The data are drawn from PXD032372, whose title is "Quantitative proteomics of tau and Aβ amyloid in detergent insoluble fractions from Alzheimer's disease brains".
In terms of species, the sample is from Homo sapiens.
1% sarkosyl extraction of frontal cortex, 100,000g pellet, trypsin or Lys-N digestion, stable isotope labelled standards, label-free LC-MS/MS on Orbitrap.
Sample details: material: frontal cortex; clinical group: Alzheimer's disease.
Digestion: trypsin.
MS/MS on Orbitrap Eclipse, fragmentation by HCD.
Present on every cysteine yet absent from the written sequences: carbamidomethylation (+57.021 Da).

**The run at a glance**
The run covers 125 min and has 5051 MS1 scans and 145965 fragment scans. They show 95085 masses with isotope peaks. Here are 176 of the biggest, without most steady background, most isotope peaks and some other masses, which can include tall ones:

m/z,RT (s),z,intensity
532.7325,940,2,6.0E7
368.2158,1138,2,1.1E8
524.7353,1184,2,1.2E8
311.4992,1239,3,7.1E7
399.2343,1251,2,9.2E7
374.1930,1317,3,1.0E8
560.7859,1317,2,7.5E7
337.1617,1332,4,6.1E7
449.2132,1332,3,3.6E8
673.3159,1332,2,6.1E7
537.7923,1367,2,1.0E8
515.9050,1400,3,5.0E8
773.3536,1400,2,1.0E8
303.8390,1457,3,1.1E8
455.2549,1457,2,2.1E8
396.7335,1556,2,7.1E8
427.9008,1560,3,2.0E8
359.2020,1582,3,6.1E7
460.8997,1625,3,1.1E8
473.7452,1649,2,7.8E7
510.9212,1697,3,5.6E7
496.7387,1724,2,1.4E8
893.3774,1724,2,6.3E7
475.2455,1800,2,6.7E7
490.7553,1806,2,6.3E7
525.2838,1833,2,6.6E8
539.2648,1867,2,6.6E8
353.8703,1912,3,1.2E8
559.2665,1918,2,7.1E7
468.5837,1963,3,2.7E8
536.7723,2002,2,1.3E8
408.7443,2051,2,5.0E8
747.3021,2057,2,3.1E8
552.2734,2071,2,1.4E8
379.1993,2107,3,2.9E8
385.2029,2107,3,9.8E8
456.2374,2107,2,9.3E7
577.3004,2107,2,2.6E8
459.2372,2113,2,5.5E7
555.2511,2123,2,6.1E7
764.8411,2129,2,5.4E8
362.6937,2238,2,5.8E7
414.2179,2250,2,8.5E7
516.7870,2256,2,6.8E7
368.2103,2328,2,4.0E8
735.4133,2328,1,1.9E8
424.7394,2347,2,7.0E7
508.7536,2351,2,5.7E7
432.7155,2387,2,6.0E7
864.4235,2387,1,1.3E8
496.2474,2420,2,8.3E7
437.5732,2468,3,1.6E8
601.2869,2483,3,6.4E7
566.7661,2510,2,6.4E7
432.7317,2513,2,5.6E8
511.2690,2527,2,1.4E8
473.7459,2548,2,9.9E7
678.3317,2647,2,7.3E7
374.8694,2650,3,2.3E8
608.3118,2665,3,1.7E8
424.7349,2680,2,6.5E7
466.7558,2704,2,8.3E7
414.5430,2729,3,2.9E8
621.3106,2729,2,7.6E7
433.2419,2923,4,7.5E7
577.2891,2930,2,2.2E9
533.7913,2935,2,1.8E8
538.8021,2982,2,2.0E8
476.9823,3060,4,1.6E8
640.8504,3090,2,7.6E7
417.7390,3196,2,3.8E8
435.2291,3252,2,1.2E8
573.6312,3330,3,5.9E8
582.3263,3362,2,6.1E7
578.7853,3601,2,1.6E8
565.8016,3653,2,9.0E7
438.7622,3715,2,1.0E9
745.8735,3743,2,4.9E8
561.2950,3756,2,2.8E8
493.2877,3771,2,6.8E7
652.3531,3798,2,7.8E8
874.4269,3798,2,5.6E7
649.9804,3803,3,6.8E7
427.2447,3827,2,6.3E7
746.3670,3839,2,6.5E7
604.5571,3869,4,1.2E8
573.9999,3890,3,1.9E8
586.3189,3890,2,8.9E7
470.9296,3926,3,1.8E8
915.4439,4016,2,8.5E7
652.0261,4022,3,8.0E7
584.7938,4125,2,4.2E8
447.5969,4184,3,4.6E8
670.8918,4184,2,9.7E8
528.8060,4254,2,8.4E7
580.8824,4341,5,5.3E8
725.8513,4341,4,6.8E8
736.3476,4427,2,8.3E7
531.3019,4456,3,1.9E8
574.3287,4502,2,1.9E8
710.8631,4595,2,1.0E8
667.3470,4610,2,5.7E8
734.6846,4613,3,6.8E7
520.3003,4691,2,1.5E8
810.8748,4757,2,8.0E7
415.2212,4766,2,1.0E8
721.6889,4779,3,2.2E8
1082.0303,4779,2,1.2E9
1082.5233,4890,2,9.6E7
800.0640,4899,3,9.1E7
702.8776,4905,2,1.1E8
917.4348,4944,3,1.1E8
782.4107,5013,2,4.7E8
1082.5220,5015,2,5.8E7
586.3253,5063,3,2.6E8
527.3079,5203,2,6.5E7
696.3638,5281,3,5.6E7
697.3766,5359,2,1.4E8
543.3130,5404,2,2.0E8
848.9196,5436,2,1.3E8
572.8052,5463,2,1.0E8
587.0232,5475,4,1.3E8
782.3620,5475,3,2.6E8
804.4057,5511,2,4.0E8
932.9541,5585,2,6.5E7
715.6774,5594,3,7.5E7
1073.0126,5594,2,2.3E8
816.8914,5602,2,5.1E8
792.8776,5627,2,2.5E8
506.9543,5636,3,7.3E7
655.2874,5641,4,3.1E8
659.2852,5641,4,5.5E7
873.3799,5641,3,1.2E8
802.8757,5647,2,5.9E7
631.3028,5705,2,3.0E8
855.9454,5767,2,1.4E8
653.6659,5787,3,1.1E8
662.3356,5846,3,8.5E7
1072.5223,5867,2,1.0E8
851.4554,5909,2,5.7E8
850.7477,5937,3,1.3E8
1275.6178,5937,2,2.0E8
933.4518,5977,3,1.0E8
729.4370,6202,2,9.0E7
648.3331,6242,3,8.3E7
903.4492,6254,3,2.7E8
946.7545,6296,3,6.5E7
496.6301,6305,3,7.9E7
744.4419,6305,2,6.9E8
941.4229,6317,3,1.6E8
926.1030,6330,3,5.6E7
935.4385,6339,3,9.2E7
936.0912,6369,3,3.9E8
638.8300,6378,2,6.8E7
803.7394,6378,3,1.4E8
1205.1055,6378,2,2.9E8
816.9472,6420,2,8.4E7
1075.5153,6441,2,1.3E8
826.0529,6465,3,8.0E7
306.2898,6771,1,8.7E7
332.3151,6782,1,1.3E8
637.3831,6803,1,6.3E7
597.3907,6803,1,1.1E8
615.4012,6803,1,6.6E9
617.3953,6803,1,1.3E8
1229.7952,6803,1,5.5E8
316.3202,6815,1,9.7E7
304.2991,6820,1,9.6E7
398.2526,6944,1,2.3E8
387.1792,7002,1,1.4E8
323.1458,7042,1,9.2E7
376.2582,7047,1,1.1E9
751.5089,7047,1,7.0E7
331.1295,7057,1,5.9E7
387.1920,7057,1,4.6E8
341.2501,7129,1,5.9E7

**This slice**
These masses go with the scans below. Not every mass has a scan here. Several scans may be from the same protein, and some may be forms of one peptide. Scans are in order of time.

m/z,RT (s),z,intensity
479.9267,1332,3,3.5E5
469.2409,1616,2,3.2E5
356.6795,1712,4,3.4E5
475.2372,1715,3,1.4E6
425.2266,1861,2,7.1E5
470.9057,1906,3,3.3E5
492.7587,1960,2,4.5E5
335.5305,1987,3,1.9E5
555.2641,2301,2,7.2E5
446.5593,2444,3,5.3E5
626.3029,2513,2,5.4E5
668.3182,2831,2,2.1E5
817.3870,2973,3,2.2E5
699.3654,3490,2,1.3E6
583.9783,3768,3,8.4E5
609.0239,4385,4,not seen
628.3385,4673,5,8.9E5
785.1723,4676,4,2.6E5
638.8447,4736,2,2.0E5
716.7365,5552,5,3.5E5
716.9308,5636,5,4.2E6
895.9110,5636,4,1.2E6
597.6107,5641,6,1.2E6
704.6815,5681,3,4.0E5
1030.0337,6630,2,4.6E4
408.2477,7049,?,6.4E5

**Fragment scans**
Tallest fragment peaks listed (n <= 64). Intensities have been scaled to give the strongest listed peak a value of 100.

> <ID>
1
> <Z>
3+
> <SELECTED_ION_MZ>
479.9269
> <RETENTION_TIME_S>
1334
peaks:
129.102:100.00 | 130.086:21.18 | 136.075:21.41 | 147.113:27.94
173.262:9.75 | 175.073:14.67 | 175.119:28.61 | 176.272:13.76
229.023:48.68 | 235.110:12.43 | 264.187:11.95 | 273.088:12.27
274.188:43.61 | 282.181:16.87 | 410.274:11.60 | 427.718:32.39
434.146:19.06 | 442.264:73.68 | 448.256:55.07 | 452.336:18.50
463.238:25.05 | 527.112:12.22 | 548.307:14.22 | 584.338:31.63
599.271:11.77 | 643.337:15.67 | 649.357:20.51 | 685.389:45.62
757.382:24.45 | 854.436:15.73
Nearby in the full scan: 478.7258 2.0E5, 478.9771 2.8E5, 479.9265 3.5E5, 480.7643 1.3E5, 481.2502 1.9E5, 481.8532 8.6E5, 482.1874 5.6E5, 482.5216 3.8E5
Interpretation: SSKPLAPNSNPPTK, probability 0.99
Labelled peaks:
- y1-H2O, 129.102
- y1-NH3, 130.086
- y1, 147.113
- b2, 175.073
- internal PLA, 282.181
- internal KPLA, 410.274
- y8^2, 427.718
- y4, 442.264
- y9^2, 463.238
- b6, 584.338
- y6, 643.337
- y7, 757.382
- y8, 854.436

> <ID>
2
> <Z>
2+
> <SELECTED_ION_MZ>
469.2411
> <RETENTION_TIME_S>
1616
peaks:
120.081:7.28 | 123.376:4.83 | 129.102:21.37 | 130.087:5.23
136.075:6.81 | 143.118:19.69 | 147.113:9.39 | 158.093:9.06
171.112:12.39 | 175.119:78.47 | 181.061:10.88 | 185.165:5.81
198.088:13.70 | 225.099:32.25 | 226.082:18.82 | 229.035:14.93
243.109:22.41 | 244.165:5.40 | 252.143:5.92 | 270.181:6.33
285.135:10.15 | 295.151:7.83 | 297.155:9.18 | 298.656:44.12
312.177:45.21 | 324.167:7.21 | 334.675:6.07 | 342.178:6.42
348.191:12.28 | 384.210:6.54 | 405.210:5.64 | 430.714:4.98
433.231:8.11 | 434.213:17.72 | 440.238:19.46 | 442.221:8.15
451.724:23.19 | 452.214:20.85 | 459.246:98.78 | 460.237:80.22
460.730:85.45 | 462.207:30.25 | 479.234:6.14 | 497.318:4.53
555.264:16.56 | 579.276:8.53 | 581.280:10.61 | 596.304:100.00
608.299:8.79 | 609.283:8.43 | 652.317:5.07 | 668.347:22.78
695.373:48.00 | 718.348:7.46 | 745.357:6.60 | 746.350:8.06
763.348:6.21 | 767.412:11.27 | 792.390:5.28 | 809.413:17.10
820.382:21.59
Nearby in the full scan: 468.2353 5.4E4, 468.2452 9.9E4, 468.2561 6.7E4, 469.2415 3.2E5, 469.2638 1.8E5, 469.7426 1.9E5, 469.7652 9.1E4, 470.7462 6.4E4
Interpretation: QNVHFHR, probability 0.99
Labelled peaks:
- F immonium, 120.081
- y1-NH3, 158.093
- y1, 175.119
- b2-H2O, 225.099
- b2-NH3, 226.082
- b2, 243.109
- internal HF, 285.135
- y2-NH3, 295.151
- y4^2, 298.656
- y2, 312.177
- b3-H2O, 324.167
- b3, 342.178
- y5^2, 348.191
- y6^2, 405.210
- y3-NH3, 442.221
- y3, 459.246
- prec-H2O^2, 460.237
- prec-NH3^2, 460.730
- b4-NH3, 462.207
- b4, 479.234
- y4-NH3, 579.276
- y4, 596.304
- b5-H2O, 608.299
- b5-NH3, 609.283
- y5, 695.373
- b6-H2O, 745.357
- y6-NH3, 792.390
- y6, 809.413

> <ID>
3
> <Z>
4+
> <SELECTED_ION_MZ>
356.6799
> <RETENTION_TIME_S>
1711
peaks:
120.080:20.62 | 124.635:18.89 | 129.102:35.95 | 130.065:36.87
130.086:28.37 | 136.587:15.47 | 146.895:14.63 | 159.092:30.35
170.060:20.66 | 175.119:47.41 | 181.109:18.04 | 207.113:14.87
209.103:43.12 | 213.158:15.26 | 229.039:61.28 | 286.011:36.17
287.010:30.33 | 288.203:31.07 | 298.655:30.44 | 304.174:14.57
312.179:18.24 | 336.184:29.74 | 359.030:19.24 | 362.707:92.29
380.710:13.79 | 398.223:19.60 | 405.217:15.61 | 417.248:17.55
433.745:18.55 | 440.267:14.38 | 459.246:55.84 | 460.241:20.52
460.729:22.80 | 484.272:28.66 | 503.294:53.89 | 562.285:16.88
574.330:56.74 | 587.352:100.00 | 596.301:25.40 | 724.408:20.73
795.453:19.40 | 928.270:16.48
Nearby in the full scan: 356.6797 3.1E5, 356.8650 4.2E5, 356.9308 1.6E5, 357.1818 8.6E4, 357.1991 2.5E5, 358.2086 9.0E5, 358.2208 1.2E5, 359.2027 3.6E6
Against scan 2, this peptide measures about 486.22 Da heavier. Recurring here: scan 2's y1, y2, y3, y4, y4^2 and y6^2.
Interpretation: DGKWQNVHFHR, probability 0.99
Labelled peaks:
- F immonium, 120.080
- W immonium, 159.092
- y1, 175.119
- y4^2, 298.655
- y2, 312.179
- y6^2, 405.217
- y3, 459.246
- y7-NH3^2, 460.729
- y8^2, 562.285
- y4, 596.301
Looks chimeric with: TTAAHGLELR (3+), giving y2 288.203, y3 417.248, y5 587.352, y6 724.408, y7 795.453

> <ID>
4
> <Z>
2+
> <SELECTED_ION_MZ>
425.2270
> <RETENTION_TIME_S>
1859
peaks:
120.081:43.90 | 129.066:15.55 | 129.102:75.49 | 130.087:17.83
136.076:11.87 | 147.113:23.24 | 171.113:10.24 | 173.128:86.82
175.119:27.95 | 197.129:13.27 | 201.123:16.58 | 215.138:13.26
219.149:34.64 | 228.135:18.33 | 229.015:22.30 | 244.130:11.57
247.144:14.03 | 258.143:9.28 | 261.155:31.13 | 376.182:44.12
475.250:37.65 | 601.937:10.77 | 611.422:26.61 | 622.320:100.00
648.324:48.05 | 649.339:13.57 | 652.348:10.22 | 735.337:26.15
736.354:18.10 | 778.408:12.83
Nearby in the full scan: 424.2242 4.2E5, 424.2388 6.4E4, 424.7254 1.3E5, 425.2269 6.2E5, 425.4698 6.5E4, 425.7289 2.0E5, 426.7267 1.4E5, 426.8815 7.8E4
Interpretation: AGVFVDNK, probability 0.99
Labelled peaks:
- F immonium, 120.081
- b2, 129.066
- y1-H2O, 129.102
- y1-NH3, 130.087
- y1, 147.113
- internal VF-CO, 219.149
- b3, 228.135
- y2-NH3, 244.130
- internal VF, 247.144
- y2, 261.155
- y3, 376.182
- y4, 475.250
- y5, 622.320
- y7, 778.408

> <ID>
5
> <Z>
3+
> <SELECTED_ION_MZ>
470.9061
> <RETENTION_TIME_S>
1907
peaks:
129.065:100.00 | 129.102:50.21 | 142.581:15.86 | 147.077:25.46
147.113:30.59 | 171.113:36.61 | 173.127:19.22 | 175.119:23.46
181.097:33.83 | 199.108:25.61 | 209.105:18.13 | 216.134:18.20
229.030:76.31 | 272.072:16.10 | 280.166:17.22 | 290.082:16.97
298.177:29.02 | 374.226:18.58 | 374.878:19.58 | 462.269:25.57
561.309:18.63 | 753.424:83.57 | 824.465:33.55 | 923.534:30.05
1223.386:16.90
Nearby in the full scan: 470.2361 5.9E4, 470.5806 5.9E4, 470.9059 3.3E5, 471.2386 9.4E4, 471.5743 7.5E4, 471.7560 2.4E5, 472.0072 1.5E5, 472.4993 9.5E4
Interpretation: ECPTVAPAHSLTK, probability 0.90
Labelled peaks:
- y1-H2O, 129.102
- y1, 147.113
- b2-H2O, 272.072
- internal PTV-H2O, 280.166
- b2, 290.082
- internal PTV, 298.177
- y9^2, 462.269
- y7, 753.424
- y8, 824.465
- y9, 923.534

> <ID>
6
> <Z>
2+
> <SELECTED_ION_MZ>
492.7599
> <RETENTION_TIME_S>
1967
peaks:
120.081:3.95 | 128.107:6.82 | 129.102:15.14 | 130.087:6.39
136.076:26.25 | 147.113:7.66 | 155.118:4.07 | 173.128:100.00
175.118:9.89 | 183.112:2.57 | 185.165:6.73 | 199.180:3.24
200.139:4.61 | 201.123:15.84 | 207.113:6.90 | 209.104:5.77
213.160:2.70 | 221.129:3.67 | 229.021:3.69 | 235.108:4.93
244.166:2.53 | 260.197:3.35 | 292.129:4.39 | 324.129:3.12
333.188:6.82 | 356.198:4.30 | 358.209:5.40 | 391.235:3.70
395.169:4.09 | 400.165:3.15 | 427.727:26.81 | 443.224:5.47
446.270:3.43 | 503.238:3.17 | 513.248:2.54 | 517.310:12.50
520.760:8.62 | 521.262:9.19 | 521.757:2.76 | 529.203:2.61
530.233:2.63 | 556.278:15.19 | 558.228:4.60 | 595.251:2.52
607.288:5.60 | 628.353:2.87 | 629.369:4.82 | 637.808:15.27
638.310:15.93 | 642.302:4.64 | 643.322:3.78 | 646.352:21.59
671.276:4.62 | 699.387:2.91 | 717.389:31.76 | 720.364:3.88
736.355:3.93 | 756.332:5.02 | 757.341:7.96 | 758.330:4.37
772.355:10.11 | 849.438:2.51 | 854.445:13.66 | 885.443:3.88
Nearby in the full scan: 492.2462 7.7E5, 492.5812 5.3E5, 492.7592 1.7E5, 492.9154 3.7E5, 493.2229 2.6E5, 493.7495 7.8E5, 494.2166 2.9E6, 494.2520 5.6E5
Interpretation: VLEHDFPK, probability 0.90
Labelled peaks:
- F immonium, 120.081
- y1-H2O, 129.102
- y1-NH3, 130.087
- y1, 147.113
- a2, 185.165
- b2, 213.160
- y2, 244.166
- y3, 391.235
- y7^2, 443.224
- y5, 643.322
- y6, 772.355
- y7, 885.443
Looks chimeric with: TVYAGEHAEAIASR (3+), giving y1 175.118, b2 201.123, y3 333.188, y4 446.270, y5 517.310, y6 646.352, y7 717.389, y8 854.445

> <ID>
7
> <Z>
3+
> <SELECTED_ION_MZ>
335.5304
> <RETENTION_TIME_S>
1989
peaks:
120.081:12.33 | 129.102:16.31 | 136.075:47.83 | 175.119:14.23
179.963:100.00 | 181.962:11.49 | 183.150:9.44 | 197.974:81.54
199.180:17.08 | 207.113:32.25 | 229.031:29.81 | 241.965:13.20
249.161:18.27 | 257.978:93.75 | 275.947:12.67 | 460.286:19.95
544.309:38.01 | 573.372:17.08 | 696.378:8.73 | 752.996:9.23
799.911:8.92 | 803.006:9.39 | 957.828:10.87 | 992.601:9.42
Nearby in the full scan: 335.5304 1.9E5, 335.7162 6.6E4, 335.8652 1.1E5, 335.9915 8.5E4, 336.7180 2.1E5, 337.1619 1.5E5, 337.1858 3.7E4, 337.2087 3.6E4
Interpretation: unidentified

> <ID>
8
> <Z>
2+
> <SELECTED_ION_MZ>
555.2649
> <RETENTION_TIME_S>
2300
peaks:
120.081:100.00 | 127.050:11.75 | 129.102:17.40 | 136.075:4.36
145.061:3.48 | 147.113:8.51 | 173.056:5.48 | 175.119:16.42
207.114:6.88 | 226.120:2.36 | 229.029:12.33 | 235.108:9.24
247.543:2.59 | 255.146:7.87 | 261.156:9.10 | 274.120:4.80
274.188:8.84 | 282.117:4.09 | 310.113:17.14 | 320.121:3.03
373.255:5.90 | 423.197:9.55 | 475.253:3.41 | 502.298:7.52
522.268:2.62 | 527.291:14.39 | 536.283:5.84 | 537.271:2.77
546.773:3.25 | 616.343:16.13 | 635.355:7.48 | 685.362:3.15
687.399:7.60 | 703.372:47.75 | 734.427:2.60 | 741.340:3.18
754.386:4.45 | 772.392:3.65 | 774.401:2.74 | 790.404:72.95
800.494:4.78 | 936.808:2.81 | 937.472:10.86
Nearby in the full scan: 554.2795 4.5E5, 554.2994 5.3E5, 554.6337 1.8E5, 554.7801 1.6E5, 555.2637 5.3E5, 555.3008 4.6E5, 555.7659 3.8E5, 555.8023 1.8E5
Interpretation: GDFSSNEVVR, probability 0.99
Labelled peaks:
- F immonium, 120.081
- a2, 145.061
- b2, 173.056
- y1, 175.119
- internal FS-CO, 207.114
- internal FS, 235.108
- y2, 274.188
- b3, 320.121
- y3, 373.255
- y4, 502.298
- y5, 616.343
- y6-H2O, 685.362
- y6, 703.372
- y7-H2O, 772.392
- y7, 790.404
- y8, 937.472

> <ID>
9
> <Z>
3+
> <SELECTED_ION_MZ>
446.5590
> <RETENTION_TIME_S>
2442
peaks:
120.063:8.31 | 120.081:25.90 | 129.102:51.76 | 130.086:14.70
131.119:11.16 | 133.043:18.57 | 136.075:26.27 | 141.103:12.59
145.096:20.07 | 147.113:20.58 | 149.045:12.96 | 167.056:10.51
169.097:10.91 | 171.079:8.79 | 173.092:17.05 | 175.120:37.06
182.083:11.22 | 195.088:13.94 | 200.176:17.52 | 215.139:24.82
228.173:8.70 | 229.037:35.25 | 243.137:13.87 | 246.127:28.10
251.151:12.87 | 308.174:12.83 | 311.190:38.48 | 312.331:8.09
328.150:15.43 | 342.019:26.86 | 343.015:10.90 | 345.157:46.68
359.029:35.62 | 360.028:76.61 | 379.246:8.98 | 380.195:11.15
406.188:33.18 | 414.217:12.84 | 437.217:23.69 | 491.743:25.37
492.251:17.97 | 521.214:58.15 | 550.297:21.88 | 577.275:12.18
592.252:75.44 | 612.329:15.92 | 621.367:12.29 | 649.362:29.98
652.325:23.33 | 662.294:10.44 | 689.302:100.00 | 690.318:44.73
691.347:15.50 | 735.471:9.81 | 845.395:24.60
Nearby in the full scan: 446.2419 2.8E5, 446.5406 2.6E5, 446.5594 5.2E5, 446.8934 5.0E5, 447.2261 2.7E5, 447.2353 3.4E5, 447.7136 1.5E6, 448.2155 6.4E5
Interpretation: IEIHGVPADCAR, probability 0.99
Labelled peaks:
- C(cam) immonium, 133.043
- y1, 175.120
- y3-NH3^2, 195.088
- a2, 215.139
- b2, 243.137
- internal IHG, 308.174
- y6^2, 345.157
- internal EIH, 380.195
- y3, 406.188
- internal EIHG, 437.217
- y4, 521.214
- b5, 550.297
- y5, 592.252
- b6, 649.362
- y6, 689.302
- y8, 845.395

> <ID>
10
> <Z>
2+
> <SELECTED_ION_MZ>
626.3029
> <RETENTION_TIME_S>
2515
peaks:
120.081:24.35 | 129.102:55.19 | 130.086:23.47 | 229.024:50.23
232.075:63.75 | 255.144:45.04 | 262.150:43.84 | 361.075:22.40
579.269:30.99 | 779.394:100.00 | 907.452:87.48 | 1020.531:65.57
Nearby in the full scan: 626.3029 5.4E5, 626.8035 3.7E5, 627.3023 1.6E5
Interpretation: ACLQSLTTDSR, probability 0.99
Labelled peaks:
- b2, 232.075
- y2, 262.150
- y5, 579.269
- y7, 779.394
- y8, 907.452
- y9, 1020.531

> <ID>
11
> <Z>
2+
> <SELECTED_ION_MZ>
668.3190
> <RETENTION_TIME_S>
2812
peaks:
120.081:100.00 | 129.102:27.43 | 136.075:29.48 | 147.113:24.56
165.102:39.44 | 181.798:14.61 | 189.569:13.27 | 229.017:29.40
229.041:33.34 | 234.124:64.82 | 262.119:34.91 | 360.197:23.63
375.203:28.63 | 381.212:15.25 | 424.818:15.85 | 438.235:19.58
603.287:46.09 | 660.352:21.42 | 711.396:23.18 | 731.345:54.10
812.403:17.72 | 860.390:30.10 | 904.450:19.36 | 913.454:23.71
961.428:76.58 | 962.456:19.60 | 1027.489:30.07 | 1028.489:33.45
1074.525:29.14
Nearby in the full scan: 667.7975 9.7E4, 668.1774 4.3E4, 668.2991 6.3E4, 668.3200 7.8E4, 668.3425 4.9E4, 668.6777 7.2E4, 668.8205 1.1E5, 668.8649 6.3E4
Interpretation: NFLTEQGADGAGR, probability 0.99
Labelled peaks:
- F immonium, 120.081
- a2, 234.124
- b2, 262.119
- y4, 360.197
- b3, 375.203
- y7, 603.287
- y8, 731.345
- y9, 860.390
- y10, 961.428
- y11, 1074.525

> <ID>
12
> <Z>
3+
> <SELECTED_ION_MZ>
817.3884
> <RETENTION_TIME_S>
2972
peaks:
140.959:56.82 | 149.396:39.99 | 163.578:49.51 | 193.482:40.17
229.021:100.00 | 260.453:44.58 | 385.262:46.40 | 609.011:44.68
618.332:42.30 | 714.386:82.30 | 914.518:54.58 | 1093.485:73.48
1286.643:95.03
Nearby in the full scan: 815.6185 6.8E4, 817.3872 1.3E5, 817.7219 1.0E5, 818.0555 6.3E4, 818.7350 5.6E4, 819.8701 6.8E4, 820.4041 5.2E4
Interpretation: RFPSTGSCAEAGGGSNSLQNSPIR, probability 0.60
Labelled peaks:
- y3, 385.262
- y6, 714.386
- y8, 914.518
- b10, 1093.485
- y13, 1286.643

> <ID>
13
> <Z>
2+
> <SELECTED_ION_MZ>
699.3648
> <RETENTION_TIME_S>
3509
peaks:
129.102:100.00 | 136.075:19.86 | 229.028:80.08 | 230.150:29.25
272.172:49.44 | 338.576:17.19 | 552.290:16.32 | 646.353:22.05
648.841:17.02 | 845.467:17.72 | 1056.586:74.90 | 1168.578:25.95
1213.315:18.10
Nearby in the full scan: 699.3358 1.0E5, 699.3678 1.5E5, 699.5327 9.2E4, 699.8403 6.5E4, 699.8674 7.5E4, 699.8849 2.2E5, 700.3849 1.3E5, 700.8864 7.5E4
Interpretation: KTLLEGEMSHPR, probability 0.60
Labelled peaks:
- b2, 230.150
- y2, 272.172
- y10, 1168.578

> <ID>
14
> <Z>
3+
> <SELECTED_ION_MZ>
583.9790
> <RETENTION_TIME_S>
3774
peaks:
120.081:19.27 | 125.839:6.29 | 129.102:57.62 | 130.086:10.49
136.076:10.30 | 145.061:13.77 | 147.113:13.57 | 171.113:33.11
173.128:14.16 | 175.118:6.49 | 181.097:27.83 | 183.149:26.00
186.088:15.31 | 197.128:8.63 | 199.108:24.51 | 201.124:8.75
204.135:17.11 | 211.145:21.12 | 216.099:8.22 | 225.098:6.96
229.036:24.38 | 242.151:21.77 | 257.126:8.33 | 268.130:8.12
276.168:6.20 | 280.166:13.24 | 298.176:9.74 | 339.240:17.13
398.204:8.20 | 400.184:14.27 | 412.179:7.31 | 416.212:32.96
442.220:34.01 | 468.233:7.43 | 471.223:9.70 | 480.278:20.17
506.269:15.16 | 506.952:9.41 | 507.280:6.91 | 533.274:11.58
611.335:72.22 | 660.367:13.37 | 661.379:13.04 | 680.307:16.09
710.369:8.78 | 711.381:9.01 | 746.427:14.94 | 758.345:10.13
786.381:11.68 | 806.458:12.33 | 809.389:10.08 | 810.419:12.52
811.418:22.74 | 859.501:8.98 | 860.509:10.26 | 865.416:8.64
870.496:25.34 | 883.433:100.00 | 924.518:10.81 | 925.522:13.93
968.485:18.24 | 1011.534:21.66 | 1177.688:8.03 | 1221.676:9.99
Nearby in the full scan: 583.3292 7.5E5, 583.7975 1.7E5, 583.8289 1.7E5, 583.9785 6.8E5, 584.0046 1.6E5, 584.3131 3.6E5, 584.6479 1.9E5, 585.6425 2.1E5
Interpretation: SGSPTVPIKPPCIPN(deam)GK, probability 0.98
Labelled peaks:
- y1-H2O, 129.102
- y1-NH3, 130.086
- b2, 145.061
- y1, 147.113
- y2, 204.135
- internal PTV-H2O, 280.166
- internal PTV, 298.176
- internal PIK, 339.240
- y4-H2O, 398.204
- b5-H2O, 412.179
- y4, 416.212
- y8^2, 442.220
- y9^2, 506.269
- y14^3, 506.952
- y11^2, 611.335
- internal PPCIPN(deam), 680.307
- y7, 786.381
- y8, 883.433
- y9, 1011.534
- y11, 1221.676

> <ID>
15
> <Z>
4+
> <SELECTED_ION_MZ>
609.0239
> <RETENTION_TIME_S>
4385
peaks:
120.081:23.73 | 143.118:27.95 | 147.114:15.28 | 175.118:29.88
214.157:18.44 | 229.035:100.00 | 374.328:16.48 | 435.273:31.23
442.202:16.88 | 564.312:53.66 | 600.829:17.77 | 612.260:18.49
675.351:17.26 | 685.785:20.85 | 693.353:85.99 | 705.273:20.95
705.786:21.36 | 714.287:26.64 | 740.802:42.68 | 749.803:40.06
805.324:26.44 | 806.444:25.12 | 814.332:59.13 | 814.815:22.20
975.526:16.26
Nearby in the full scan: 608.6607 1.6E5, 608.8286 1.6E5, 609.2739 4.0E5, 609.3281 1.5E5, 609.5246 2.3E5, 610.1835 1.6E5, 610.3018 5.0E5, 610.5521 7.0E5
Interpretation: ECDHSNNDRLEGAEIEEFLR, probability 0.90
Labelled peaks:
- F immonium, 120.081
- y1, 175.118
- y3, 435.273
- y4, 564.312
- y5-H2O, 675.351
- b11^2, 685.785
- y5, 693.353
- b12-H2O^2, 705.273
- b12^2, 714.287
- b13-H2O^2, 740.802
- b13^2, 749.803
- b14-H2O^2, 805.324
- y6, 806.444
- b14^2, 814.332

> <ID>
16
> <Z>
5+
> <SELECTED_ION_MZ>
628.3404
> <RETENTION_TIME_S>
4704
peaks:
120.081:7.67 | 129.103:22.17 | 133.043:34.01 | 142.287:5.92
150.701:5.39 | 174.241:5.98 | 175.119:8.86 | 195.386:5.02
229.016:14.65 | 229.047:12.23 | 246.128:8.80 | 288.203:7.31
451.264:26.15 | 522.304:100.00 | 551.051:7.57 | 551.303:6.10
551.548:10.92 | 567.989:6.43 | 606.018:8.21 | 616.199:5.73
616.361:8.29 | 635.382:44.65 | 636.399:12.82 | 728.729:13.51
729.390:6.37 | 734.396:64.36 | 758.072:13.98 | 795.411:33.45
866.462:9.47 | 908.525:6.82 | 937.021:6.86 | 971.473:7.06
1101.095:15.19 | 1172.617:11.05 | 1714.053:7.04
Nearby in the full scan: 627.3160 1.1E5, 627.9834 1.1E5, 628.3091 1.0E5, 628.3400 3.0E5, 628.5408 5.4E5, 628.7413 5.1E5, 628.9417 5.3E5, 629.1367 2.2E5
Interpretation: SNKPIHTIILNPHVHLVGDDAACIAYIR, probability 0.90
Labelled peaks:
- C(cam) immonium, 133.043
- y1, 175.119
- y2, 288.203
- y3, 451.264
- y4, 522.304
- b15^3, 567.989
- b11^2, 616.361
- y5, 635.382
- b20^3, 734.396
- b21^3, 758.072
- y6, 795.411
- y7, 866.462
- b20^2, 1101.095

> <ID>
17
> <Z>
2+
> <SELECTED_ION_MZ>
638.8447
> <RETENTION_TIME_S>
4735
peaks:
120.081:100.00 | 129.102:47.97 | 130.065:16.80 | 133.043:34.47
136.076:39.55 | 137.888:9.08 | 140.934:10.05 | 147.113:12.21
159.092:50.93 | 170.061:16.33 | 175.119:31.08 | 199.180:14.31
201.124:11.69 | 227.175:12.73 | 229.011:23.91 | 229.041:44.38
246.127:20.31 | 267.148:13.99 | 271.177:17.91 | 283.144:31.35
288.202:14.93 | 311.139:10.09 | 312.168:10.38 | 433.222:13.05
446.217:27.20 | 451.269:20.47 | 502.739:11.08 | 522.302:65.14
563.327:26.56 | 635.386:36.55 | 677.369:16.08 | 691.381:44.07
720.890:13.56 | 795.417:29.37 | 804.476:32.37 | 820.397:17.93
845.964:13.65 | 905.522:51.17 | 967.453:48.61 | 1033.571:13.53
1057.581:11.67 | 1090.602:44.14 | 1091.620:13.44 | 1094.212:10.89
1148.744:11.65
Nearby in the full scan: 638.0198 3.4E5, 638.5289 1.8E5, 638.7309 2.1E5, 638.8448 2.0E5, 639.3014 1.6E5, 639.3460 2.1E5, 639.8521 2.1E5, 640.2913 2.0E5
Interpretation: WGQTLQFQLR, probability 0.99
Labelled peaks:
- F immonium, 120.081
- W immonium, 159.092
- y1, 175.119
- y2-NH3, 271.177
- y2, 288.202
- y4, 563.327
- y5, 691.381
- y6, 804.476
- y7, 905.522
- y8, 1033.571
- y9, 1090.602

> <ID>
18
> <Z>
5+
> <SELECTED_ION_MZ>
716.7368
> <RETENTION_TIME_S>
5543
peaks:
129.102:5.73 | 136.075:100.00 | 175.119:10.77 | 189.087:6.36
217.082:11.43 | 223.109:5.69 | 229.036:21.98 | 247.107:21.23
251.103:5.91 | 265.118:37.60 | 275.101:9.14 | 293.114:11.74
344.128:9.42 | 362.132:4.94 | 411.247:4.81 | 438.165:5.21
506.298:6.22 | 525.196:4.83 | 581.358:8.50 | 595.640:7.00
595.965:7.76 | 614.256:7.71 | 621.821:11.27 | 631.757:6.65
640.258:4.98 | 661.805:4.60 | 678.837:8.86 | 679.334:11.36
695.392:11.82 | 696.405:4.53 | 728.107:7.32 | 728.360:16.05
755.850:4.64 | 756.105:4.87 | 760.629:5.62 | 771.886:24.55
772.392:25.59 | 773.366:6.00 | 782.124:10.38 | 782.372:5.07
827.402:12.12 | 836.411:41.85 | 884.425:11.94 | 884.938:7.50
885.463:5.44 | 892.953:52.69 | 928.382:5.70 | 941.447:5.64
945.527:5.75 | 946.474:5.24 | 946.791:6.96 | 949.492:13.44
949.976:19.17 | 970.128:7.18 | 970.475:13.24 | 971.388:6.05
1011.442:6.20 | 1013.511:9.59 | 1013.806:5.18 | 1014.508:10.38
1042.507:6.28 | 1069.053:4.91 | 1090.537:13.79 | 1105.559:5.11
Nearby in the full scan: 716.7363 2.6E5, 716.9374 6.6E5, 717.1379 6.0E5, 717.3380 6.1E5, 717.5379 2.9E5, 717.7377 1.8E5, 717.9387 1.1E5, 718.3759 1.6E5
Interpretation: EYYSEADASHCIQQILESVNHCHLNGIVHR, probability 0.99
Labelled peaks:
- Y immonium, 136.075
- y1, 175.119
- internal SE-CO, 189.087
- internal SE, 217.082
- internal YS-CO, 223.109
- internal YS, 251.103
- a2, 265.118
- b2-H2O, 275.101
- b2, 293.114
- y3, 411.247
- b3-H2O, 438.165
- b4-H2O, 525.196
- y5, 581.358
- y15^3, 595.640
- y10^2, 621.821
- y11^2, 678.837
- y11^2 iso1, 679.334
- y6, 695.392
- y12^2, 728.360
- y13^2, 771.886
- y13^2 iso1, 772.392
- y14-H2O^2, 827.402
- y14^2, 836.411
- y22^3, 884.425
- y15^2, 892.953
- y8, 945.527
- y24^3, 946.474
- y16^2, 949.492
- y25^3, 970.128
- y17^2, 1013.511
- y18-NH3^2, 1069.053
- y9, 1105.559

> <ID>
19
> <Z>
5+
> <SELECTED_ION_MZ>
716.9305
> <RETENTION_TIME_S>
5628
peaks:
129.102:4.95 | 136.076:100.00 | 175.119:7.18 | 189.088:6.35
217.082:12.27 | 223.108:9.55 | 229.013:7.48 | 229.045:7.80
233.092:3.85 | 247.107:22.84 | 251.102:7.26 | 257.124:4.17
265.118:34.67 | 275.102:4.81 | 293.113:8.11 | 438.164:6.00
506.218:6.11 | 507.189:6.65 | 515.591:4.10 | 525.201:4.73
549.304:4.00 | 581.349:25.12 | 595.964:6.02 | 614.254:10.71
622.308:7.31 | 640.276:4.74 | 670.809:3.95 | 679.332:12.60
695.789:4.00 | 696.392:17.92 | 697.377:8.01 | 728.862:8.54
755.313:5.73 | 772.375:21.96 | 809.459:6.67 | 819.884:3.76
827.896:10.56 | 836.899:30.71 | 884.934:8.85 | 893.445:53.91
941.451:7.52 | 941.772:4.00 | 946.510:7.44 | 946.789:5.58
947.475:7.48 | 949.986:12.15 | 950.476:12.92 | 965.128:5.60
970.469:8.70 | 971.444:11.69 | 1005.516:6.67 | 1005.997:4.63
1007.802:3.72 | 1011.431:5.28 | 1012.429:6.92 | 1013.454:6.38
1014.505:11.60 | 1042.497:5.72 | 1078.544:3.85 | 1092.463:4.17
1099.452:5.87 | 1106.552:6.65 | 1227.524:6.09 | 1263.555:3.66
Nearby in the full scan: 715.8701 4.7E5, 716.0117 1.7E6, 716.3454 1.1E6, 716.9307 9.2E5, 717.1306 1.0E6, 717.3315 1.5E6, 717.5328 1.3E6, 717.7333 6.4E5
Compared with scan 18, the neutral mass is about 0.97 Da heavier. Recurring here: that scan's b2, y1 and y5. Moved by the same mass, divided by the ion's charge: scan 18's y8 to 946.510, y9 to 1106.552, y10^2 to 622.308, y11^2 to 679.332, y13^2 to 772.375.
Interpretation: EYYSEADASHCIQQILESVNHCHLN(deam)GIVHR, probability 0.98
Labelled peaks:
- Y immonium, 136.076
- y1, 175.119
- internal SE-CO, 189.088
- internal SE, 217.082
- internal YS-CO, 223.108
- internal YS-H2O, 233.092
- internal YS, 251.102
- internal QQ, 257.124
- a2, 265.118
- b2-H2O, 275.102
- b2, 293.113
- b3-H2O, 438.164
- b4-H2O, 525.201
- y5, 581.349
- y15^3, 595.964
- y10^2, 622.308
- y11-NH3^2, 670.809
- y11^2, 679.332
- y12^2, 728.862
- y13^2, 772.375
- y7, 809.459
- y14-H2O^2, 827.896
- y14^2, 836.899
- y15-NH3^2, 884.934
- y15^2, 893.445
- y8, 946.510
- y24^3, 946.789
- y16^2, 949.986
- y25^3, 970.469
- y17-NH3^2, 1005.516
- y27^3, 1042.497
- y9, 1106.552

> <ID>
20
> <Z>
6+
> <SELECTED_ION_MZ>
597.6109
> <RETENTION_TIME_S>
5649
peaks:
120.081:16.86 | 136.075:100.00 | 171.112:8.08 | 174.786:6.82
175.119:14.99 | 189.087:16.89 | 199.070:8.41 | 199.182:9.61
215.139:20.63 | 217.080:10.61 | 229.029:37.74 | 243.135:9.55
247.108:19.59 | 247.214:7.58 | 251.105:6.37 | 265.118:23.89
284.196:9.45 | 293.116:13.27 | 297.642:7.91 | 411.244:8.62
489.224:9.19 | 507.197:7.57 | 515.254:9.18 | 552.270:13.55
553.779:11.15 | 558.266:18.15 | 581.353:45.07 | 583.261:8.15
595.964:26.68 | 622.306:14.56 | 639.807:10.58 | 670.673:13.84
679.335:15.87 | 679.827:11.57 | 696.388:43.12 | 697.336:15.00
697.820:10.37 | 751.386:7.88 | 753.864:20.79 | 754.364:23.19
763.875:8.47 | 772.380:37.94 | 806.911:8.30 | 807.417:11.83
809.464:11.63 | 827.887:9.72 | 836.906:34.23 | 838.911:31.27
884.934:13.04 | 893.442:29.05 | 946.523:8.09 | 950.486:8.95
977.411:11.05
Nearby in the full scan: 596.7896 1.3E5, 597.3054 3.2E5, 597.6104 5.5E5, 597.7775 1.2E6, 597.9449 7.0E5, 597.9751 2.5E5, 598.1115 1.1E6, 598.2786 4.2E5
Same neutral mass as scan 19, in a different charge state and at about the same time. The peaks in common include scan 19's y7, y8, y10^2, y11^2, y13^2, y14^2, y15^2 and y15^3.
Interpretation: EYYSEADASHCIQQILESVNHCHLN(deam)GIVHR, probability 0.90
Labelled peaks:
- Y immonium, 136.075
- internal GI, 171.112
- y1, 175.119
- internal SE-CO, 189.087
- internal SE-H2O, 199.070
- internal LE-CO, 215.139
- internal SE, 217.080
- internal LE, 243.135
- internal YS, 251.105
- a2, 265.118
- b2, 293.116
- y3, 411.244
- y13^3, 515.254
- y9^2, 553.779
- y14^3, 558.266
- y5, 581.353
- y15^3, 595.964
- y10^2, 622.306
- y11^2, 679.335
- y6, 696.388
- y13-NH3^2, 763.875
- y13^2, 772.380
- y7, 809.464
- y14-H2O^2, 827.887
- y14^2, 836.906
- y15-NH3^2, 884.934
- y15^2, 893.442
- y8, 946.523

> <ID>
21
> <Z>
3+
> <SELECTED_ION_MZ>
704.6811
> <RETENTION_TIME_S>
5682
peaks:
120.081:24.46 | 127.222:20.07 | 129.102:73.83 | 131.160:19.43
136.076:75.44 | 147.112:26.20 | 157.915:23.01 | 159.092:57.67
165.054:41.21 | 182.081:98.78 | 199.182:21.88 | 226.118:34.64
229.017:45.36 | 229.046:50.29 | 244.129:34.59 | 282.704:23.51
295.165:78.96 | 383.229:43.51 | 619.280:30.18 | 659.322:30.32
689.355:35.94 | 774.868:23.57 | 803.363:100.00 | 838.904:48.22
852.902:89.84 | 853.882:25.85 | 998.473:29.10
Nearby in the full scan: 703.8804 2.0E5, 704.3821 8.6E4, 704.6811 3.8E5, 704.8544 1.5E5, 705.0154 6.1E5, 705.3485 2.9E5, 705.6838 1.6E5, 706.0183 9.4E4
Interpretation: KDPYGKPVDMWACGVILY, probability 0.90
Labelled peaks:
- Y immonium, 136.076
- W immonium, 159.092
- y1, 182.081
- b2-H2O, 226.118
- b2, 244.129
- y2, 295.165
- b11^2, 659.322
- b6, 689.355
- b14^2, 803.363
- b15^2, 852.902

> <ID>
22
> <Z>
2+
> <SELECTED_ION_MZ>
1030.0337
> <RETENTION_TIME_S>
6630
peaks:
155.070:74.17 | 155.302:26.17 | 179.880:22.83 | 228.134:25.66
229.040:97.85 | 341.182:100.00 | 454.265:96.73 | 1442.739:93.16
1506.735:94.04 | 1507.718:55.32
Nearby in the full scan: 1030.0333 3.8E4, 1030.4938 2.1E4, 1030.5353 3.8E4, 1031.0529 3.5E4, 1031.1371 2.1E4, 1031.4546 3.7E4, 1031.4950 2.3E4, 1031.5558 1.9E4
Interpretation: (ac)-AVQLVPDSALGLLM(ox)MTEGR, probability 0.40; (ac)-AVQLVPDSALGLLMM(ox)TEGR, probability 0.20
Labelled peaks (first sequence):
- internal VQ, 228.134
- b3, 341.182
- b4, 454.265
- y14-CH4SO, 1442.739
- y14, 1506.735

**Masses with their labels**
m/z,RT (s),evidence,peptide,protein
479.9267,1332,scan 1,SSKPLAPNSNPPTK,ZEB2
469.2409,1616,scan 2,QNVHFHR,CAMK2D
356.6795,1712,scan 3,DGKWQNVHFHR,CAMK2D
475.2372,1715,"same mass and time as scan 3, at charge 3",DGKWQNVHFHR,CAMK2D
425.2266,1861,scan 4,AGVFVDNK,ZEB2
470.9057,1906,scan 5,ECPTVAPAHSLTK,LIMCH1
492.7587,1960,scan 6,VLEHDFPK,FRMD4A
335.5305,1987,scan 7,unlabelled,-
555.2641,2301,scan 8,GDFSSNEVVR,FRMD4A
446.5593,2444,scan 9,IEIHGVPADCAR,PLCD3
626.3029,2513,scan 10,ACLQSLTTDSR,ZEB2
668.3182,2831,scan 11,NFLTEQGADGAGR,NEUROD2
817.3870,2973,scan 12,RFPSTGSCAEAGGGSNSLQNSPIR (uncertain),"FRMD4A, if the peptide is right"
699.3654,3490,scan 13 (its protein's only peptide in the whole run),KTLLEGEMSHPR (uncertain),"LRP1B, if the peptide is right (rests on one peptide)"
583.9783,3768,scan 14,SGSPTVPIKPPCIPN(deam)GK,CAMK2D
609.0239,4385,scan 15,ECDHSNNDRLEGAEIEEFLR,PLCD3
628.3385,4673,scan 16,SNKPIHTIILNPHVHLVGDDAACIAYIR,CAMK2D
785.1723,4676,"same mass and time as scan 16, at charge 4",SNKPIHTIILNPHVHLVGDDAACIAYIR,CAMK2D
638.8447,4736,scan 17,WGQTLQFQLR,PLCD3
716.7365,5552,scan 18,EYYSEADASHCIQQILESVNHCHLNGIVHR,CAMK2D
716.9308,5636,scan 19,EYYSEADASHCIQQILESVNHCHLN(deam)GIVHR,CAMK2D
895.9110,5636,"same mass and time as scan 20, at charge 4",EYYSEADASHCIQQILESVNHCHLN(deam)GIVHR,CAMK2D
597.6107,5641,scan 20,EYYSEADASHCIQQILESVNHCHLN(deam)GIVHR,CAMK2D
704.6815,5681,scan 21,KDPYGKPVDMWACGVILY,CAMK2D
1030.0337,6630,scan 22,(ac)-AVQLVPDSALGLLM(ox)MTEGR (only a guess),"FRMD4A, if the peptide is right"
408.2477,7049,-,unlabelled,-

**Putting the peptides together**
- Scans 1, 4 and 10: 3 peptides of Zinc finger E-box-binding homeobox 2 (ZEB2, O60315). These scans cover residues 538-548, 625-632 and 711-724 of its 1214 residues.
- Scans 2, 3, 14, 16, 18, 19, 20 and 21: 6 peptides of Calcium/calmodulin-dependent protein kinase type II subunit delta (CAMK2D, Q13557). These scans cover residues 106-135, 188-205, 406-433 and 459-486 of its 499 residues.
- Scans 6 and 8: 2 peptides of FERM domain-containing protein 4A (FRMD4A, Q9P2Q2). These scans cover residues 81-88 and 151-160 of its 1039 residues. Scans 12 and 22 may belong here too.
- Scans 9, 15 and 17: 3 peptides of 1-phosphatidylinositol 4,5-bisphosphate phosphodiesterase delta-3 (PLCD3, Q8N3E9). These scans cover residues 229-248, 690-701 and 716-725 of its 789 residues.